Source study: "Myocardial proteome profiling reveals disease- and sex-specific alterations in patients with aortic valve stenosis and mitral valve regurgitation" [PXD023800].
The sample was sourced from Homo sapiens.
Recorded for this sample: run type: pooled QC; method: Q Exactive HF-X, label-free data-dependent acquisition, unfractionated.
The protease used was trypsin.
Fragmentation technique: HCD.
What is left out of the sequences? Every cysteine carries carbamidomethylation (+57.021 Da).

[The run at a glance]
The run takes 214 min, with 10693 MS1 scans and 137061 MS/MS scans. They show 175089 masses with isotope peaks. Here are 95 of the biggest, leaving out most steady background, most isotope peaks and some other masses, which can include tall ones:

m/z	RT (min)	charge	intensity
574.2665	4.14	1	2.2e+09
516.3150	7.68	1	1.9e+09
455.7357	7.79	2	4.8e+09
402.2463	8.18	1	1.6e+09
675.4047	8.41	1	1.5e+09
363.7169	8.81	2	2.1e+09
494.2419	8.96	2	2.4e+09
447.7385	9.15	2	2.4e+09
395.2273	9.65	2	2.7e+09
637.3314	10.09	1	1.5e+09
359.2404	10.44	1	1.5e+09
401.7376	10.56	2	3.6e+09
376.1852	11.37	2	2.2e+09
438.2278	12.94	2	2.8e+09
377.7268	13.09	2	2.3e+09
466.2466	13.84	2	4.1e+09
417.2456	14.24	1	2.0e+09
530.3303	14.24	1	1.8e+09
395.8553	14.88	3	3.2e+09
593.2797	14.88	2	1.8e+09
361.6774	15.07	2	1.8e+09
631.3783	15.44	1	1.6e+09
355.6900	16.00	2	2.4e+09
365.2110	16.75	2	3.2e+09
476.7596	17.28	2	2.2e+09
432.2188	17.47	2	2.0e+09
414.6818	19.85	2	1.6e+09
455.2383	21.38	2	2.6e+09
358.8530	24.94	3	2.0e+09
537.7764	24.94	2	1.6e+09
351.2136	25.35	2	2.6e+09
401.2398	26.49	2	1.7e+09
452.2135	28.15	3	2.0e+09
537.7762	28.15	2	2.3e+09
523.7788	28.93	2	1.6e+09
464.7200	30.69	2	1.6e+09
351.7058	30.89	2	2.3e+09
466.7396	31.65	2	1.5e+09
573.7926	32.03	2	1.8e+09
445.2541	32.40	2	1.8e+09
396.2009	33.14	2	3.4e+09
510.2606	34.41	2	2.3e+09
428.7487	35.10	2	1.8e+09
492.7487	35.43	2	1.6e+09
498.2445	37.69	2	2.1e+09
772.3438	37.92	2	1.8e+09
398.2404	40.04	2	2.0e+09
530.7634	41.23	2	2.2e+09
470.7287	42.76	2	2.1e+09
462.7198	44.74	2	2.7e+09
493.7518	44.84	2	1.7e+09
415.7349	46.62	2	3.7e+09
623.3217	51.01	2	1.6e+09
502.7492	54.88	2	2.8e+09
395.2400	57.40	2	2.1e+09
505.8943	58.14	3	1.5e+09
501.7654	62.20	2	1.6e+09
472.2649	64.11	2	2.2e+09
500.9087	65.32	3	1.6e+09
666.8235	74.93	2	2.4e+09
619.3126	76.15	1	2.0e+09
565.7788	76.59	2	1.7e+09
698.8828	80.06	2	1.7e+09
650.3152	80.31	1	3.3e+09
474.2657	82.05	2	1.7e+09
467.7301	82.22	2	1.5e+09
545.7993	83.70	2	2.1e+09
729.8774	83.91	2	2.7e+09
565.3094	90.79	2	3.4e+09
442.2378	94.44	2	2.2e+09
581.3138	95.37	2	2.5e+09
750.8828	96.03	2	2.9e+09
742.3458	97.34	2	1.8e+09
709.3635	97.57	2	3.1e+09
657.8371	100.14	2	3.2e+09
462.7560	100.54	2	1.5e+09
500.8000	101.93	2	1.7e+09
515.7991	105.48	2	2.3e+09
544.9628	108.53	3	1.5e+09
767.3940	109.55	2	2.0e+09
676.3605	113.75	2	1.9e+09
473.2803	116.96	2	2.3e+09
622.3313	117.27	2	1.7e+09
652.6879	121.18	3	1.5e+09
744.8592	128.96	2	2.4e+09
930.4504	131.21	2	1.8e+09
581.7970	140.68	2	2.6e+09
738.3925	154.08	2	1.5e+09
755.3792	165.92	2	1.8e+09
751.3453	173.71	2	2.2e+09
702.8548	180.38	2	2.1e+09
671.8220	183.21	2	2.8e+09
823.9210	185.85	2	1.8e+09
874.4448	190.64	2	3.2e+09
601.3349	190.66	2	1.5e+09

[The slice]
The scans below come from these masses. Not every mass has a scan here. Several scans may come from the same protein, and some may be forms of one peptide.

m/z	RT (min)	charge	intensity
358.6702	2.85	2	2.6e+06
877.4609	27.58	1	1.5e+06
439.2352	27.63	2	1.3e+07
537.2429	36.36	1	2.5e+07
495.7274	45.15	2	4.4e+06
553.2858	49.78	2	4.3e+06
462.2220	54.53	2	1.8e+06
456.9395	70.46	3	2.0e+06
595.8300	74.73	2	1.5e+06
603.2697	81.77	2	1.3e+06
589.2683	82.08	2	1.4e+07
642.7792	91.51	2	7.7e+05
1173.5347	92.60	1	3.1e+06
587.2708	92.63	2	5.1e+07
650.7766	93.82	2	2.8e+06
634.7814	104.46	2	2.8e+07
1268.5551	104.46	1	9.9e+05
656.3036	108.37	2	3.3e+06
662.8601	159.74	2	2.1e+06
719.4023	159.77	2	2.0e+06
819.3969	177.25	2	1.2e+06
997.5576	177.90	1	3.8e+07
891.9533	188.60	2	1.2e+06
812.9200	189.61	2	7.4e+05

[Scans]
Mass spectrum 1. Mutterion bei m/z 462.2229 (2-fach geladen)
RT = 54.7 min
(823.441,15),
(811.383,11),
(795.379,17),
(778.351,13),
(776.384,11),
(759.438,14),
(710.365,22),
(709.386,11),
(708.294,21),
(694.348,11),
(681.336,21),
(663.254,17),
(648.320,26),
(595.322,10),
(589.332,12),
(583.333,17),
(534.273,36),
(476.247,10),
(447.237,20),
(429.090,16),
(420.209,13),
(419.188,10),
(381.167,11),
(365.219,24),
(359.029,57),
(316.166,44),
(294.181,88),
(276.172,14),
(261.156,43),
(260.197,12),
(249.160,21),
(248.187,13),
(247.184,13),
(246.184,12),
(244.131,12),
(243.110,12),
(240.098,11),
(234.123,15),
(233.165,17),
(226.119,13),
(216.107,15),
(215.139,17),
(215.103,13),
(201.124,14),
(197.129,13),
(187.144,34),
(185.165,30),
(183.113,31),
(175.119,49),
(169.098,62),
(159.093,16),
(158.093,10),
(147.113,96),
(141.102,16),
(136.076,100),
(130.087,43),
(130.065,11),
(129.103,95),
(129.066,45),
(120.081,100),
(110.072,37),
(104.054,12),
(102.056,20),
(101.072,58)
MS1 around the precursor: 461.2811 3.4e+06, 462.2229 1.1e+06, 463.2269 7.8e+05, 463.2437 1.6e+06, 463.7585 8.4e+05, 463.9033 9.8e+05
Ranking:
1. GANFSWNK (very high, 99%)
Peak annotations: immonium F (120.081); y1+ (147.113); y1-H2O+ (129.103); a2+ (101.072); b2+ (129.066); y1-NH3+ (130.087); y2+ (261.156); y4+ (534.273); y5+ (681.336); y3+ (447.237); y6+ (795.379); immonium W (159.093); y6-NH3+ (778.351); b3+ (243.110); y2-NH3+ (244.131)

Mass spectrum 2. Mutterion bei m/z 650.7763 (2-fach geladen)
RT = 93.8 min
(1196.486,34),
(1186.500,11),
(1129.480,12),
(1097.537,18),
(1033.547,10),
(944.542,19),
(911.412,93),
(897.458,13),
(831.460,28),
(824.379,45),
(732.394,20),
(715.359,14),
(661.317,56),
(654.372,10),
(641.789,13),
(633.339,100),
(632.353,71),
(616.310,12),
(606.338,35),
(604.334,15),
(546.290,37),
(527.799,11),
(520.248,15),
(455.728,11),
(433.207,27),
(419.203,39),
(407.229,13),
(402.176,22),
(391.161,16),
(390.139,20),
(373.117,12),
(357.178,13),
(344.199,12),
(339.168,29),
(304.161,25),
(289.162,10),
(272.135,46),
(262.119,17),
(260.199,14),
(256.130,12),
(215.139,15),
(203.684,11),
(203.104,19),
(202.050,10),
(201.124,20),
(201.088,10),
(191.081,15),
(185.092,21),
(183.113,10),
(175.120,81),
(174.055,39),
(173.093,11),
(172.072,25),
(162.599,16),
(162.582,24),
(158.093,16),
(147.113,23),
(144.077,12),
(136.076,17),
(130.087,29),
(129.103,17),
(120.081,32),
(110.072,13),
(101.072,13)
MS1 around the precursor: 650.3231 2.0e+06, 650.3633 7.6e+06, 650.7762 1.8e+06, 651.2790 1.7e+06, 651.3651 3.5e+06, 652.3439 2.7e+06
Ranking:
1. NGW[Dioxidation]SYDIEER (high, 90%)
Peak annotations: y7+ (911.412); y1+ (175.120); y5+ (661.317); y6+ (824.379); y4+ (546.290); y3+ (433.207); y2+ (304.161); b2+ (172.072); b3+ (390.139); immonium Y (136.076); y1-NH3+ (158.093); b3-NH3+ (373.117); a2+ (144.077); y8+ (1129.480); y9+ (1186.500)

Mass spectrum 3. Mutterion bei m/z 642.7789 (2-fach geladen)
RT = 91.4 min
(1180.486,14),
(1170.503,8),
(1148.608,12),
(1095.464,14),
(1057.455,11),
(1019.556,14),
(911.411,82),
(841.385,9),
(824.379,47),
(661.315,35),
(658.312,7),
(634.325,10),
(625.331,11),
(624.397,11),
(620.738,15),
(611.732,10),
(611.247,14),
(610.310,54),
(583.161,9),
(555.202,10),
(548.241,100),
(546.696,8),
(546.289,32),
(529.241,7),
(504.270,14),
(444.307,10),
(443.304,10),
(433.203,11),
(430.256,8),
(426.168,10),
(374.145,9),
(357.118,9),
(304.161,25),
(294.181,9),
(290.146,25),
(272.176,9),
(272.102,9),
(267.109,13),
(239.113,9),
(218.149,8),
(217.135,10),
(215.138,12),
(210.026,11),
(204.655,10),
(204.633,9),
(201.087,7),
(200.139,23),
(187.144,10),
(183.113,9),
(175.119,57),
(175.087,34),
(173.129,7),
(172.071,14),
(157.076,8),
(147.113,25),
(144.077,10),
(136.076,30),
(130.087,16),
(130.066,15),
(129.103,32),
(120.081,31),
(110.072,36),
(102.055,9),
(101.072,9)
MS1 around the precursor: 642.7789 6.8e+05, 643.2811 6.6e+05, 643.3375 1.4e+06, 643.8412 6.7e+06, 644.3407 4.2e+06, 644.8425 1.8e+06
Against scan 2, the neutral mass is about 15.99 Da lighter. Recurring here: scan 2's b2+, y1+, y2+, y3+, y4+, y5+, y6+ and y7+. Moved by the same mass: that scan's b3+ to 374.145, y9+ to 1170.503.
Ranking:
1. NGW[Oxidation]SYDIEER (high, 90%)
Peak annotations: y8-H2O++ (548.241); y7+ (911.411); y1+ (175.119); y6+ (824.379); y5+ (661.315); y4+ (546.289); immonium Y (136.076); y2+ (304.161); b2+ (172.071); y8-H2O+ (1095.464); y3+ (433.203); a2+ (144.077); b3-NH3+ (357.118); b3+ (374.145); immonium E (102.055); y9+ (1170.503)

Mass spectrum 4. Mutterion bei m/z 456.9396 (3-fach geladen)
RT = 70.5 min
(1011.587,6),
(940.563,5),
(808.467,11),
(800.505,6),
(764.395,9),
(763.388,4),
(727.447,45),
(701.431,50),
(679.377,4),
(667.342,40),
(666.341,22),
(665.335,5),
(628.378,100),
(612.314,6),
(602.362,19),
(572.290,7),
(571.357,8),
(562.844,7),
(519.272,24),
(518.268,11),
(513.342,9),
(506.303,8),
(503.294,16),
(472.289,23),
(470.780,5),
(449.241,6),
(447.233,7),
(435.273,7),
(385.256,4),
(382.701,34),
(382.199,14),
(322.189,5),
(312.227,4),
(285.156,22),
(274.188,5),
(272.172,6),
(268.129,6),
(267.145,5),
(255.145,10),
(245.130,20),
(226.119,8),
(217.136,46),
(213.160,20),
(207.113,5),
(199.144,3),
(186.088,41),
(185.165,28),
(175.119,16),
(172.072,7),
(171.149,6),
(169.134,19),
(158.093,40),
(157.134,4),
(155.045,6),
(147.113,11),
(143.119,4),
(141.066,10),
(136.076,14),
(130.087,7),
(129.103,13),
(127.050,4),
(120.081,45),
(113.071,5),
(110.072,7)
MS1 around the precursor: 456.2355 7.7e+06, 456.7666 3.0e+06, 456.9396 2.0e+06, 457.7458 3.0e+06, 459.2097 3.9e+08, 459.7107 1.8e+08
Ranking:
1. IMIANANKPGVLK (high, 90%)
Peak annotations: a2+ (217.136); b2+ (245.130); y1-H2O+ (129.103); y1+ (147.113); y5+ (513.342); y10++ (506.303); y1-NH3+ (130.087); y11++ (562.844); y10+ (1011.587); y9+ (940.563); y9++ (470.780)
Likely co-fragmented peptide: NAVGVSLPR, 2+, precursor 456.77. Ions: y1+ (175.119); b2+ (186.088); y2+ (272.172); b3+ (285.156); y3+ (385.256); y4+ (472.289); y5+ (571.357); y6+ (628.378); y7+ (727.447)

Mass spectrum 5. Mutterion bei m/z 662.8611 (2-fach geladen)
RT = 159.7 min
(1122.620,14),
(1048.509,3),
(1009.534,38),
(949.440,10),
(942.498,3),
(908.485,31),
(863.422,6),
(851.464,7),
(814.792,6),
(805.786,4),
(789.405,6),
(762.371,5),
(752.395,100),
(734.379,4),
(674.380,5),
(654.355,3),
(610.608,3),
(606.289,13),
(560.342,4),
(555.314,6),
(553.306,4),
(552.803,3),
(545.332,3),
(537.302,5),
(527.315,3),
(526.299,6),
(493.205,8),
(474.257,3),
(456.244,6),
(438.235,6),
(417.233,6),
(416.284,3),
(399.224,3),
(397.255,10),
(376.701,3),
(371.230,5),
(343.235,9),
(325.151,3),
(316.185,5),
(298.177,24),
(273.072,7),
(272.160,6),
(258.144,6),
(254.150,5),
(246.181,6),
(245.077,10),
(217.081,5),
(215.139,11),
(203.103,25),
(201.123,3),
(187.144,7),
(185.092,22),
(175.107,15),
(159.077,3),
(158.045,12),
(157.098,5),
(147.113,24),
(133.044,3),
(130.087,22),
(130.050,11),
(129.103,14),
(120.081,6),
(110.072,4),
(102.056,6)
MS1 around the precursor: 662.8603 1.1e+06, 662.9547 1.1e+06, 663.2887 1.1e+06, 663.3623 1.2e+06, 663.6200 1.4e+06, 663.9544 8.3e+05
Ranking:
1. TTLTGVPEEHIK (very high, 99%)
Peak annotations: y6+ (752.395); y9+ (1009.534); y8+ (908.485); b2+ (203.103); b3-H2O+ (298.177); y1+ (147.113); y1-NH3+ (130.087); b2-H2O+ (185.092); a2+ (175.107); y10+ (1122.620); y1-H2O+ (129.103); int PEEHI (606.289); int TL (215.139); y3+ (397.255); int PEEH (493.205); int TL-CO (187.144); y7+ (851.464); y4+ (526.299); b6-H2O+ (555.314); immonium E (102.056); b5-H2O+ (456.244); int TGV (258.144); b4+ (417.233); int LTG (272.160); int GV (157.098); int GVP (254.150); int LTGV (371.230); b3+ (316.185); immonium H (110.072); y6-H2O+ (734.379); y10-H2O++ M+1 (553.306); b5+ (474.257); b4-H2O+ (399.224); int TG (159.077); y10-H2O++ (552.803); y6++ (376.701)

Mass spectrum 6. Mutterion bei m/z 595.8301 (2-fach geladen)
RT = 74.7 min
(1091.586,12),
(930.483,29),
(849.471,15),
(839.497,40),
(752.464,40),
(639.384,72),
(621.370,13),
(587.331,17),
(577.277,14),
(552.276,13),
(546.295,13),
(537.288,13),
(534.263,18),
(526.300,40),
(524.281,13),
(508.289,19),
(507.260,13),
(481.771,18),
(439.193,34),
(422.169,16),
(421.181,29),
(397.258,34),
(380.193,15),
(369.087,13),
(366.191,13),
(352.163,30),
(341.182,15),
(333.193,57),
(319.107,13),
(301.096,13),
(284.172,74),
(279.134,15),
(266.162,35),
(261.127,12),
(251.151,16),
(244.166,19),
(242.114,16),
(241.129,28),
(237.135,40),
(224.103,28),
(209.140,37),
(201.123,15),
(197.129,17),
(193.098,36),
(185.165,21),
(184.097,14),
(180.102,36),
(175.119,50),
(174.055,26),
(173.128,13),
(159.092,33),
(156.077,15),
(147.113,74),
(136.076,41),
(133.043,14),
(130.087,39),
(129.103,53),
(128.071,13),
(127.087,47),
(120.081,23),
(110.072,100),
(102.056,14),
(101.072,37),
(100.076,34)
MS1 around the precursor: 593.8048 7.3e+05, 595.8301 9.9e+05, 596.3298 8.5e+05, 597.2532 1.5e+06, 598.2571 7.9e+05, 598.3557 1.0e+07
Ranking:
1. DSHVLIELHK (very high, 99%)
Peak annotations: immonium H (110.072); y2+ (284.172); y1+ (147.113); y5+ (639.384); y1-H2O+ (129.103); y6+ (752.464); y4+ (526.300); y1-NH3+ (130.087); y2-H2O+ (266.162); y3+ (397.258); b4+ (439.193); b4-H2O+ (421.181); y4-H2O+ (508.289); b5-H2O+ (534.263); int ELH (380.193); immonium E (102.056); a5+ (524.281); b5+ (552.276); y5-H2O+ (621.370)

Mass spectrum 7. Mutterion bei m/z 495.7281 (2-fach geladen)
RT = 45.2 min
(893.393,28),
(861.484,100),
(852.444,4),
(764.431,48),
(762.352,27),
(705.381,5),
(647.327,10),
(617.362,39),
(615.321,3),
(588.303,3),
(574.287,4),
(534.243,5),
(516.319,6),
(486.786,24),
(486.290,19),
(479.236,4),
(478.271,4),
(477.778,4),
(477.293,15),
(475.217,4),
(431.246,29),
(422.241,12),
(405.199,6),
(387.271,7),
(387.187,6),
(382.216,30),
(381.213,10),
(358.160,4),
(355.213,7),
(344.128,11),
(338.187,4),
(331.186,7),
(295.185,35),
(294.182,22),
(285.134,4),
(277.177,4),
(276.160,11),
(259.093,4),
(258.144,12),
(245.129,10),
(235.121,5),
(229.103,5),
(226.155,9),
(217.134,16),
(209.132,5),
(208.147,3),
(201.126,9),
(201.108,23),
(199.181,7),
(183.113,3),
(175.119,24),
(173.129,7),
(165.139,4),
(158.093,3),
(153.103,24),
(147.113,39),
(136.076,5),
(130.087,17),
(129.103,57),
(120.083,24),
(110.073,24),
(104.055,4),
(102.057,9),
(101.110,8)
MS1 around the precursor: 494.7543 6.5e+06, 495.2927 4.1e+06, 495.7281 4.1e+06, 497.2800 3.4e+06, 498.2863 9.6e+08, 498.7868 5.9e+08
Ranking:
1. PMDLEEEK (very high, 99%)
Peak annotations: y1-H2O+ (129.103); y1+ (147.113); y7+ (893.393); y6+ (762.352); a2+ (201.108); y1-NH3+ (130.087); y2-H2O+ (258.144); b3+ (344.128); y2+ (276.160); y5+ (647.327); y3-H2O+ (387.187); y3+ (405.199); y4+ (534.243); b2+ (229.103); immonium M (104.055); int DLE (358.160)

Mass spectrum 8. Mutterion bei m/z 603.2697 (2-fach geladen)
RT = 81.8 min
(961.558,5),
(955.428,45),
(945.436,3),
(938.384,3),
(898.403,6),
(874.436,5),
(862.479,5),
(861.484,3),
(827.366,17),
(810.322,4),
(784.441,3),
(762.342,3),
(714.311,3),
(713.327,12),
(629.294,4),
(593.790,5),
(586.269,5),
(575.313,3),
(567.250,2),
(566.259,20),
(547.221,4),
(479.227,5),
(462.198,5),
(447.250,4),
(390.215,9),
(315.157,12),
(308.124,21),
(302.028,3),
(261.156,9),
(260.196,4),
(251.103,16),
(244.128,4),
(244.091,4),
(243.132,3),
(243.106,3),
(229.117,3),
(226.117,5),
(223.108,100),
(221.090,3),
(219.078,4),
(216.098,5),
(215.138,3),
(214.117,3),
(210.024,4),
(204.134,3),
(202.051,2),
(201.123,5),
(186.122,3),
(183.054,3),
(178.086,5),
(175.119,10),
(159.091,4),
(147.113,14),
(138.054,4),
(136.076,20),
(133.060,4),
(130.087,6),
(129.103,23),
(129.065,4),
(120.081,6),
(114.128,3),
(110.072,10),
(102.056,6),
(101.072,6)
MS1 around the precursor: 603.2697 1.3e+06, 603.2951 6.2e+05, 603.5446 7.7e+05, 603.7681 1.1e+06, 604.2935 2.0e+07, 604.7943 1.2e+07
Ranking:
1. SYGANFSW[Dioxidation]NK (high, 90%)
Peak annotations: a2+ (223.108); y8+ (955.428); y1-H2O+ (129.103); b3+ (308.124); y4+ (566.259); immonium Y (136.076); y6+ (827.366); b2+ (251.103); y1+ (147.113); y5+ (713.327); y2+ (261.156); immonium F (120.081); y7+ (898.403); y1-NH3+ (130.087); int GA-CO (101.072); y3+ (479.227); y3-NH3+ (462.198); int GA (129.065); y2-NH3+ (244.128); immonium W (159.091)

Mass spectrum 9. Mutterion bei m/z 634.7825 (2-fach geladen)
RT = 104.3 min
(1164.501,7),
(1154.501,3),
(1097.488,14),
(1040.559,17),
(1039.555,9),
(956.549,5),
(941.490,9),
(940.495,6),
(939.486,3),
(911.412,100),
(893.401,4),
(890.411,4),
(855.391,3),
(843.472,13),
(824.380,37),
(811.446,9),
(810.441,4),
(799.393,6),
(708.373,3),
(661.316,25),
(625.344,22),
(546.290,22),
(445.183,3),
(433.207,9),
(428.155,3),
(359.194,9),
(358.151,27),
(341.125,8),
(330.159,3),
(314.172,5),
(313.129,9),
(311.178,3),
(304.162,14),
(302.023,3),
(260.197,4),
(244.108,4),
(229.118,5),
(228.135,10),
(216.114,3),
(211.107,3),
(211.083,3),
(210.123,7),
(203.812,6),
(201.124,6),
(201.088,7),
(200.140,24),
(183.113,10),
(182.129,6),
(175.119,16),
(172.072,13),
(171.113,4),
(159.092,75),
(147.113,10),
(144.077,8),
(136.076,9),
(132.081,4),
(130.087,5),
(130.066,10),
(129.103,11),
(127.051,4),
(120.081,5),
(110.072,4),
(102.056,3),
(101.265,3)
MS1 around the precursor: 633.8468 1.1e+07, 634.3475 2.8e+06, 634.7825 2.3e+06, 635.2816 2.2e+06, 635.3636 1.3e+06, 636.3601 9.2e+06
Against scan 3, the neutral mass is about 15.99 Da lighter. Recurring here: that scan's b2+, y1+, y2+, y3+, y4+, y5+, y6+ and y7+. Moved by the same mass: scan 3's b3+ to 358.151.
Ranking:
1. NGWSYDIEER (very high, 99%)
Peak annotations: y7+ (911.412); immonium W (159.092); y6+ (824.380); b3+ (358.151); y5+ (661.316); y4+ (546.290); y1+ (175.119); y2+ (304.162); y8+ (1097.488); b2+ (172.072); y3+ (433.207); immonium Y (136.076); b3-NH3+ (341.125); a2+ (144.077); int DI-CO (201.124); int DI (229.118); int GW (244.108); y7-H2O+ (893.401); immonium E (102.056); b4+ (445.183); b4-NH3+ (428.155); int GW-CO (216.114); a3+ (330.159)

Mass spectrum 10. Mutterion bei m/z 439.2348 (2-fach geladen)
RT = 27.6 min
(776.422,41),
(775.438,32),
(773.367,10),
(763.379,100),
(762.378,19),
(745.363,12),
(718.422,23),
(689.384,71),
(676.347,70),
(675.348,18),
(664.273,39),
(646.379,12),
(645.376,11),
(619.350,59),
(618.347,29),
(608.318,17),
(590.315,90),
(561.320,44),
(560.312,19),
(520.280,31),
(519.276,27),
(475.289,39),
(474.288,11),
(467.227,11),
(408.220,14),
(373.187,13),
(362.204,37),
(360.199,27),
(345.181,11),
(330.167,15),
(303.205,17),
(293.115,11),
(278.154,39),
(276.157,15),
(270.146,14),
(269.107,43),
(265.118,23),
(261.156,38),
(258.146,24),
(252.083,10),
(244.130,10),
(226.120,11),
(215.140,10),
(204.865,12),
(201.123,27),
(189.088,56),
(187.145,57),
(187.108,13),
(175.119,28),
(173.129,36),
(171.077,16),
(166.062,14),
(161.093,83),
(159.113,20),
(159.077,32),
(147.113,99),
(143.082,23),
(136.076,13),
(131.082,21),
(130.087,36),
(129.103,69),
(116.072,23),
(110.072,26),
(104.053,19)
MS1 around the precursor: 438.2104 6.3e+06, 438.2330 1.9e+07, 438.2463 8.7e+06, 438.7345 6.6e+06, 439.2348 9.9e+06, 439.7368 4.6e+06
Ranking:
1. TSVDLTNK (very high, 99%)
Peak annotations: y1+ (147.113); y5+ (590.315); a2+ (161.093); y6+ (689.384); y1-H2O+ (129.103); b2+ (189.088); y7+ (776.422); y4+ (475.289); y2+ (261.156); y3+ (362.204); y1-NH3+ (130.087); b2-H2O+ (171.077); int DLT (330.167); b3-H2O+ (270.146); y3-NH3+ (345.181); y2-NH3+ (244.130)

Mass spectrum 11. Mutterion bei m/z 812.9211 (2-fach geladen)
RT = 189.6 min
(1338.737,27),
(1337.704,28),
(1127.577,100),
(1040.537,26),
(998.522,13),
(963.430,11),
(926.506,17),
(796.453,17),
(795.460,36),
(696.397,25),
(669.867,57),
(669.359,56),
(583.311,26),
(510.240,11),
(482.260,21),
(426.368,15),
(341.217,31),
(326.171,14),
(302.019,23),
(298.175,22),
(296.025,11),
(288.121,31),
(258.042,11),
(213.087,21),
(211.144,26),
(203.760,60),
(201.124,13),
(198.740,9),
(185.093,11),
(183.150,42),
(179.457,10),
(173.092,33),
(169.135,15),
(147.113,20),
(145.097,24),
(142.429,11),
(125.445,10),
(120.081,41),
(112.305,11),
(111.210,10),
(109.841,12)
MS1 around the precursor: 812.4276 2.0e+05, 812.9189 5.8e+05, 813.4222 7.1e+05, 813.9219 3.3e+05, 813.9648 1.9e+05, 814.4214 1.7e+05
Ranking:
1. TADPLSNMVLTFSTK (very high, 99%)
Peak annotations: y10+ (1127.577); y12++ M+1 (669.867); y12++ (669.359); int PL-CO (183.150); immonium F (120.081); y7+ (795.460); b2+ (173.092); b3+ (288.121); y12+ (1337.704); y9+ (1040.537); y5+ (583.311); int PL (211.144); y6+ (696.397); a2+ (145.097); int PLS (298.175); y4+ (482.260); int DP (213.087); y1+ (147.113); y8+ (926.506); int DPL (326.171); int LS (201.124); int DP-CO (185.093)

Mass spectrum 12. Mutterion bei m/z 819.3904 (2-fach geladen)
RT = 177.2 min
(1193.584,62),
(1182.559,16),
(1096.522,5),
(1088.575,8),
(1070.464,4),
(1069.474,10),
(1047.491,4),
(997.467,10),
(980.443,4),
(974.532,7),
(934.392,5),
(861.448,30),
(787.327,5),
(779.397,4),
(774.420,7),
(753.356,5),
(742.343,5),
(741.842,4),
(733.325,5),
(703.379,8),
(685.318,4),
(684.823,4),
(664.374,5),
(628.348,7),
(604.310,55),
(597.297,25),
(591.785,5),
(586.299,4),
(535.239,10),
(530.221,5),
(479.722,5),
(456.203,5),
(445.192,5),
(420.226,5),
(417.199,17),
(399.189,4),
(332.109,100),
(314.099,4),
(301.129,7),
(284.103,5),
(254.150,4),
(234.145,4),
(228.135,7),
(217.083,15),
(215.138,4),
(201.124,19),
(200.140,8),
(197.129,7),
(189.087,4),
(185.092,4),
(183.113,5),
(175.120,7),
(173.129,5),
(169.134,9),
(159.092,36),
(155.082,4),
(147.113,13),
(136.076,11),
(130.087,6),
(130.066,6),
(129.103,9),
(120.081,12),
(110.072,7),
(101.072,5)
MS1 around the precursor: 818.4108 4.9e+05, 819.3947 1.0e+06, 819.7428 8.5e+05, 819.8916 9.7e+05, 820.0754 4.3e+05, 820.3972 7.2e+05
Ranking:
1. TDDIPVW[Dioxidation]DQEFLK (high, 90%)
Peak annotations: b3+ (332.109); y9+ (1193.584); immonium W (159.092); y9++ (597.297); a4+ (417.199); b2+ (217.083); y1+ (147.113); immonium F (120.081); y7+ (997.467); int PV-CO (169.134); y1-H2O+ (129.103); int PV (197.129); y1-NH3+ (130.087); int PVW[Dioxidation]DQE (787.327); immonium Q (101.072); b4+ (445.192); y5+ (664.374); y8+ (1096.522); a2+ (189.087); b3-H2O+ (314.099); y6+ (779.397); y7-NH3+ (980.443)

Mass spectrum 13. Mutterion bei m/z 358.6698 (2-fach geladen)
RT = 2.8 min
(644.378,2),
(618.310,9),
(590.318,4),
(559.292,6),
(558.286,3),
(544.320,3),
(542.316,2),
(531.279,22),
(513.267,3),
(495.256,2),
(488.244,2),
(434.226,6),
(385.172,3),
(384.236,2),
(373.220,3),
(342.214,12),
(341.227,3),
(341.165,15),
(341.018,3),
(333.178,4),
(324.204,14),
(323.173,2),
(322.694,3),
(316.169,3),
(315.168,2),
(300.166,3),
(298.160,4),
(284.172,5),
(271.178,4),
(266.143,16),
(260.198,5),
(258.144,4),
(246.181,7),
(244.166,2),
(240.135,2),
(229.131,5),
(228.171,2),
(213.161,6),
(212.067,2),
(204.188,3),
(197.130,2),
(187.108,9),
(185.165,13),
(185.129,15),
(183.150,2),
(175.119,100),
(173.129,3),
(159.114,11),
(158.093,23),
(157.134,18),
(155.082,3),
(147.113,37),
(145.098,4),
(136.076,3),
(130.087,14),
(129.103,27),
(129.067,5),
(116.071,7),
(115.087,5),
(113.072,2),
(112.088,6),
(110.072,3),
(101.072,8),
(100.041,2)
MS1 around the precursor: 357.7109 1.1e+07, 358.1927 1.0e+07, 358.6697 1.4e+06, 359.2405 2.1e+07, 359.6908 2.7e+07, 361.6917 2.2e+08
Ranking: not identified

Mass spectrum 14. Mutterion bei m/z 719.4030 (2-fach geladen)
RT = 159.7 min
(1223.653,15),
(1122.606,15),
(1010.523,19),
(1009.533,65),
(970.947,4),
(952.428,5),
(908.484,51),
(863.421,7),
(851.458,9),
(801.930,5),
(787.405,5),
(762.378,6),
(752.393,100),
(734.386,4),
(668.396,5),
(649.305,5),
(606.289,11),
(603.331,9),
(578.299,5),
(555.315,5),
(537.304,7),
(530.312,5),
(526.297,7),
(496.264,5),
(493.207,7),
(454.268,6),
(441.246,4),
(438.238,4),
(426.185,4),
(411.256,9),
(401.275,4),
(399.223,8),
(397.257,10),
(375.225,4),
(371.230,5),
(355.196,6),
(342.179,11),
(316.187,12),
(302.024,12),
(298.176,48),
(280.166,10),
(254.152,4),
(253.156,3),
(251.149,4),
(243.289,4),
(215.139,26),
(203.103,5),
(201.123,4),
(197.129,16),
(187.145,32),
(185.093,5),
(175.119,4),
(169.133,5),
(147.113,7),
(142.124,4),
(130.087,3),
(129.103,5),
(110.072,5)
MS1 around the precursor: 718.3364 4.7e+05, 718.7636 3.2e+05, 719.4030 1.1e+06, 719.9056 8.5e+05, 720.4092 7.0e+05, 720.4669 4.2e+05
Compared with scan 5, this peptide measures about 113.08 Da heavier. The two peak together, so the shorter may have broken off the longer in the ion source. The peaks in common include scan 5's y1+, y3+, y4+, y6+, y7+, y8+, y9+ and y10+. Moved by the same mass: scan 5's b2+ to 316.187 (b3+ here), b4+ to 530.312 (b5+ here).
Ranking:
1. ITTLTGVPEEHIK (very high, 99%)
Peak annotations: y6+ (752.393); y9+ (1009.533); y8+ (908.484); b3-H2O+ (298.176); a2+ (187.145); b2+ (215.139); b2-H2O+ (197.129); y10+ (1122.606); y11+ (1223.653); b3+ (316.187); int PEEHI (606.289); y3+ (397.257); y11-H2O++ (603.331); y7+ (851.458); b4-H2O+ (411.256); y1+ (147.113); int PEEH (493.207); y4+ (526.297); int TGVP (355.196); int LTGV (371.230); y9-H2O++ (496.264); y1-H2O+ (129.103); b5+ (530.312); int TT (203.103); int TT-H2O (185.093); immonium H (110.072); b7-H2O+ (668.396); y6-H2O+ (734.386); int HI (251.149); int GVP (254.152); y1-NH3+ (130.087)

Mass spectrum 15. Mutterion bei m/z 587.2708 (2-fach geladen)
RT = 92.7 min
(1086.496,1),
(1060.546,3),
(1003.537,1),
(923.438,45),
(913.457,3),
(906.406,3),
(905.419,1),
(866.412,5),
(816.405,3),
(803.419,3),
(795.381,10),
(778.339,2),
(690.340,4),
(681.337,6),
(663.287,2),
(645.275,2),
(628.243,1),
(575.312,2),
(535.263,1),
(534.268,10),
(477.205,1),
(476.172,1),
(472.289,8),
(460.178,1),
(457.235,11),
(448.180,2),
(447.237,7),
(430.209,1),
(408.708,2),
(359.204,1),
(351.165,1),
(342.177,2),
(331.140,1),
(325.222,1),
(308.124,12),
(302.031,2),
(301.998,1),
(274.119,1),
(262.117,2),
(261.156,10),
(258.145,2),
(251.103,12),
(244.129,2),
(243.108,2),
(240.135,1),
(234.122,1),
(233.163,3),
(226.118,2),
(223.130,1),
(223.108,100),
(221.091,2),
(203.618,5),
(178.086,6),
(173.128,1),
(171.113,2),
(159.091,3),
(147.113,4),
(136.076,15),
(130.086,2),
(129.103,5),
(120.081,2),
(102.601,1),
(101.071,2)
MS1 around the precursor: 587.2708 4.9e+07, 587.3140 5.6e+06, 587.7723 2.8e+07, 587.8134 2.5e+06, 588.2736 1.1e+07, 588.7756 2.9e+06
Against scan 8, this peptide measures about 32.00 Da lighter. Shared peaks include scan 8's b2+, b3+, y1+ and y2+. Moved by the same mass: scan 8's y3+ to 447.237, y4+ to 534.268, y5+ to 681.337, y6+ to 795.381, y7+ to 866.412.
Ranking:
1. SYGANFSWNK (very high, 99%)
Peak annotations: a2+ (223.108); y8+ (923.438); immonium Y (136.076); b2+ (251.103); b3+ (308.124); y6+ (795.381); y4+ (534.268); y2+ (261.156); y3+ (447.237); y5+ (681.337); y1-H2O+ (129.103); y7+ (866.412); y1+ (147.113); immonium W (159.091); y8-NH3+ (906.406); immonium F (120.081); int GAN (243.108); y2-NH3+ (244.129); int YG (221.091); int NF (262.117); y1-NH3+ (130.086); int SW (274.119); y8-H2O+ (905.419); y3-NH3+ (430.209); int NF-CO (234.122); y9+ (1086.496)
Likely co-fragmented peptide: IGSLIDVNQSK, 2+, precursor 587.33. Ions: b2+ (171.113); b3+ (258.145); y5+ (575.312); y6+ (690.340); y9+ (1003.537)

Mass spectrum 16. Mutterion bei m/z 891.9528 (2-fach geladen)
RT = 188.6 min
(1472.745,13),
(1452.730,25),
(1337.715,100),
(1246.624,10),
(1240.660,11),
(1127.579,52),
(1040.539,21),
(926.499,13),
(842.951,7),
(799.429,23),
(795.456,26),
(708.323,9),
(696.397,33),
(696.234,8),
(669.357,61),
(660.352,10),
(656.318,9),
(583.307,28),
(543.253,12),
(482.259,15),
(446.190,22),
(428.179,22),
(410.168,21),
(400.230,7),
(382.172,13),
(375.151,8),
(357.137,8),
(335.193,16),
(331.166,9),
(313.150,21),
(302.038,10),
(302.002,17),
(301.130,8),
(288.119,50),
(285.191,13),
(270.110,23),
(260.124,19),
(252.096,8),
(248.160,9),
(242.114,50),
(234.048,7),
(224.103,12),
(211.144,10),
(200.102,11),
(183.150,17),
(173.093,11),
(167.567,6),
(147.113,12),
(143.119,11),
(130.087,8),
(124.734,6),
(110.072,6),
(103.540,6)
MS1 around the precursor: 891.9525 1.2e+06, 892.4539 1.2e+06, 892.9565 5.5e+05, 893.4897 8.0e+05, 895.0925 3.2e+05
Relative to scan 11, this peptide measures about 158.06 Da heavier. Recurring here: that scan's y5+, y6+, y7+, y8+, y9+, y10+, y12+ and y12++. Shifted by that mass: that scan's b3+ to 446.190 (b5+ here).
Ranking:
1. ASTADPLSNMVLTFSTK (very high, 99%)
Peak annotations: y12+ (1337.715); y12++ (669.357); y10+ (1127.579); int TAD (288.119); b3-H2O+ (242.114); y6+ (696.397); y5+ (583.307); y7+ (795.456); y13+ (1452.730); int TAD-H2O (270.110); b5+ (446.190); b5-H2O+ (428.179); y9+ (1040.539); b4-H2O+ (313.150); b3+ (260.124); int PL-CO (183.150); y3+ (335.193); y4+ (482.259); y8+ (926.499); y1+ (147.113); y11+ (1240.660); int TA (173.093); y12-H2O++ (660.352); int PL (211.144); y2+ (248.160); b4+ (331.166); b7+ (656.318); y1-NH3+ (130.087); int STAD (375.151)

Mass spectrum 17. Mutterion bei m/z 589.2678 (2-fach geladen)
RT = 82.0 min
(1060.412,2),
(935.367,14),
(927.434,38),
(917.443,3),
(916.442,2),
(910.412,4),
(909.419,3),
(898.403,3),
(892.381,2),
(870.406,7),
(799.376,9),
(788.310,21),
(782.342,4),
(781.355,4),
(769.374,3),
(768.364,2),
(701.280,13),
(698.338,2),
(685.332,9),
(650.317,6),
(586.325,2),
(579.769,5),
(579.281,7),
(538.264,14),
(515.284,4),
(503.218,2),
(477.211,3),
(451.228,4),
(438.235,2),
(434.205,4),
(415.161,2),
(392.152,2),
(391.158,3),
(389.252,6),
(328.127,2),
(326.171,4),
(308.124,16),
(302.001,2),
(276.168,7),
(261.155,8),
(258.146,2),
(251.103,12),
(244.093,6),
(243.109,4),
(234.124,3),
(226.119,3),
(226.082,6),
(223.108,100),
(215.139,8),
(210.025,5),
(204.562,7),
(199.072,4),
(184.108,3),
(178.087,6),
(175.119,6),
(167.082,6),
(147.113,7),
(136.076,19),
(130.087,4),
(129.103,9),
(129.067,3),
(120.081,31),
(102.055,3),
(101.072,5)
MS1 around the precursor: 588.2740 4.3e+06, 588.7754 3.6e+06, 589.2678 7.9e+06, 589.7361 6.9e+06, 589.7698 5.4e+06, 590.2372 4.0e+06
Against scan 15, this peptide measures about 3.99 Da heavier. Recurring here: scan 15's b2+, b3+, y1+ and y2+. Moved by the same mass: that scan's y3+ to 451.228, y4+ to 538.264, y5+ to 685.332, y6+ to 799.376, y7+ to 870.406.
Ranking:
1. SYGANFSW[Trp->Kynurenin]NK (high, 90%)
Peak annotations: a2+ (223.108); y8+ (927.434); immonium F (120.081); immonium Y (136.076); b3+ (308.124); y4+ (538.264); b2+ (251.103); y1-H2O+ (129.103); y6+ (799.376); y5+ (685.332); y2+ (261.155); y1+ (147.113); y7+ (870.406); int GA-CO (101.072); y3+ (451.228); y6-H2O+ (781.355); y8-NH3+ (910.412); y1-NH3+ (130.087); y3-NH3+ (434.205); int GAN (243.109); y6-NH3+ (782.342); y8-H2O+ (909.419); int GA (129.067)

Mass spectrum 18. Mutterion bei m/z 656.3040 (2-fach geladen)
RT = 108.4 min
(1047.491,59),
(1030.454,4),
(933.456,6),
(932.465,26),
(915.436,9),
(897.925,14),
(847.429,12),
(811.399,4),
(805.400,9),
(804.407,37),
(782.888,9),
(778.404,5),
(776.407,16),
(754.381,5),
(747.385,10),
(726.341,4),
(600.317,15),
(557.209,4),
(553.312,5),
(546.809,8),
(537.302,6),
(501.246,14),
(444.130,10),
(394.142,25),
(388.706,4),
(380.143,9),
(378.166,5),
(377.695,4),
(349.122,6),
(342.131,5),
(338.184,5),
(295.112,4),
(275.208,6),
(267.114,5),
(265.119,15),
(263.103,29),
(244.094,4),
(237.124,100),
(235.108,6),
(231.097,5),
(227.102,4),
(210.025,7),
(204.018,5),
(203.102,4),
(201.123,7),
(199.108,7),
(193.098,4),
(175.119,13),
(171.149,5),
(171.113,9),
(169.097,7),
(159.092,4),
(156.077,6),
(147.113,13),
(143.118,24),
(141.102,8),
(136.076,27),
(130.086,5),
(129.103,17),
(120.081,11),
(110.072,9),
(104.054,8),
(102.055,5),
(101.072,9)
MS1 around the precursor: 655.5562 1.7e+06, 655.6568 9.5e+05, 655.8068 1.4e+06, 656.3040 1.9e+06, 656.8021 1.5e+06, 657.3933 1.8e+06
Ranking:
1. TYDQGFVYYR (very high, 99%)
Peak annotations: a2+ (237.124); y8+ (1047.491); y6+ (804.407); immonium Y (136.076); y7+ (932.465); b2+ (265.119); y4+ (600.317); y3+ (501.246); y1+ (175.119); immonium F (120.081); y5+ (747.385); b3+ (380.143); y7-NH3+ (915.436); immonium Q (101.072); y2+ (338.184); int DQ (244.094)

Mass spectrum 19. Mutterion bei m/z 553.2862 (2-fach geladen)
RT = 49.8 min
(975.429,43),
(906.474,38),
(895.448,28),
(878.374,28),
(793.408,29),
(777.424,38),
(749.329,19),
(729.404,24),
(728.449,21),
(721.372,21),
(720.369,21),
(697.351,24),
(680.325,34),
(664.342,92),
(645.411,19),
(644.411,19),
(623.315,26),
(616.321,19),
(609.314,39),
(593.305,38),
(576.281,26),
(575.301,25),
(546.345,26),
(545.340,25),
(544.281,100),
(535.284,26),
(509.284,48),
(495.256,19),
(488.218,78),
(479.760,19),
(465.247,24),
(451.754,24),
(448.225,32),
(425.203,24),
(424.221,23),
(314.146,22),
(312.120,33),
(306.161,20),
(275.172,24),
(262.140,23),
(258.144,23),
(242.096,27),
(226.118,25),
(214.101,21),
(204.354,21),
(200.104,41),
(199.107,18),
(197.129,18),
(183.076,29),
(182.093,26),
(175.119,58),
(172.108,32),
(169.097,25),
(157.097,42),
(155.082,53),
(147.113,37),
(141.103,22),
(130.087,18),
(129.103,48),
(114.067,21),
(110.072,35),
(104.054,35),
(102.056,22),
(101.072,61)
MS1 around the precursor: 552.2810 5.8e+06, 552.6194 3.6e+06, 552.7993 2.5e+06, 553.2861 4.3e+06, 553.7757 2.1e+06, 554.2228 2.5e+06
Ranking:
1. QAELAQW[Trp->Kynurenin]QK (high, 90%)
Peak annotations: precursor-H2O++ (544.281); y5+ (664.342); a1+ (101.072); y1-H2O+ (129.103); b2+ (200.104); y4+ (593.305); y7+ (906.474); y6+ (777.424); y1+ (147.113); b3-NH3+ (312.120); a2+ (172.108); y3-NH3+ (448.225); b2-NH3+ (183.076); b2-H2O+ (182.093); y4-NH3+ (576.281); b6-H2O+ (623.315); y3+ (465.247); b4-NH3+ (425.203); y2+ (275.172); y2-NH3+ (258.144); b4-H2O+ (424.221); immonium E (102.056); b5-H2O+ (495.256); y1-NH3+ (130.087)

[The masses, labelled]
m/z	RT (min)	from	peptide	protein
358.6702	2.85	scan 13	no label	-
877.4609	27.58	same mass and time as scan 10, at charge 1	TSVDLTNK	ACOT13
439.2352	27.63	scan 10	TSVDLTNK	ACOT13
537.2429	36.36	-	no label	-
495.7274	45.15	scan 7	PMDLEEEK	CLGN
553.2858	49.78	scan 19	QAELAQW[Trp->Kynurenin]QK	COA3
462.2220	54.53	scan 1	GANFSWNK	NDUFS4
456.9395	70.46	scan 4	IMIANANKPGVLK	CLGN
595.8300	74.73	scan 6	DSHVLIELHK	TRIP10
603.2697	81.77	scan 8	SYGANFSW[Dioxidation]NK	NDUFS4
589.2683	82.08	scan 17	SYGANFSW[Trp->Kynurenin]NK	NDUFS4
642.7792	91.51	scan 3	NGW[Oxidation]SYDIEER	NDUFS4
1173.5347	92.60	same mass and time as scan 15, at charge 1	SYGANFSWNK	NDUFS4
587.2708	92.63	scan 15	SYGANFSWNK	NDUFS4
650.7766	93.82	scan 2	NGW[Dioxidation]SYDIEER	NDUFS4
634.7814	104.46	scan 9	NGWSYDIEER	NDUFS4
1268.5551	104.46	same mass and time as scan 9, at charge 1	NGWSYDIEER	NDUFS4
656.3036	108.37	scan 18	TYDQGFVYYR	LOXL1
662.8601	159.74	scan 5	TTLTGVPEEHIK	NDUFS4
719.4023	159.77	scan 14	ITTLTGVPEEHIK	NDUFS4
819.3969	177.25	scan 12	TDDIPVW[Dioxidation]DQEFLK	SKP1
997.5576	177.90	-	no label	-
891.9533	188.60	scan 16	ASTADPLSNMVLTFSTK	NDUFS4
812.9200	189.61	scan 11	TADPLSNMVLTFSTK	NDUFS4

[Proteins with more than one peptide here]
- Scans 1, 2, 3, 5, 8, 9, 11, 14, 15, 16 and 17: 7 peptides of NADH dehydrogenase [ubiquinone] iron-sulfur protein 4, mitochondrial (NDUFS4, O43181). These scans cover residues 61-73, 115-131, 141-150 and 159-168 of its 175 residues.
- Scans 4 and 7: 2 peptides of Calmegin (CLGN, O14967). These scans cover residues 448-460 and 533-540 of its 610 residues.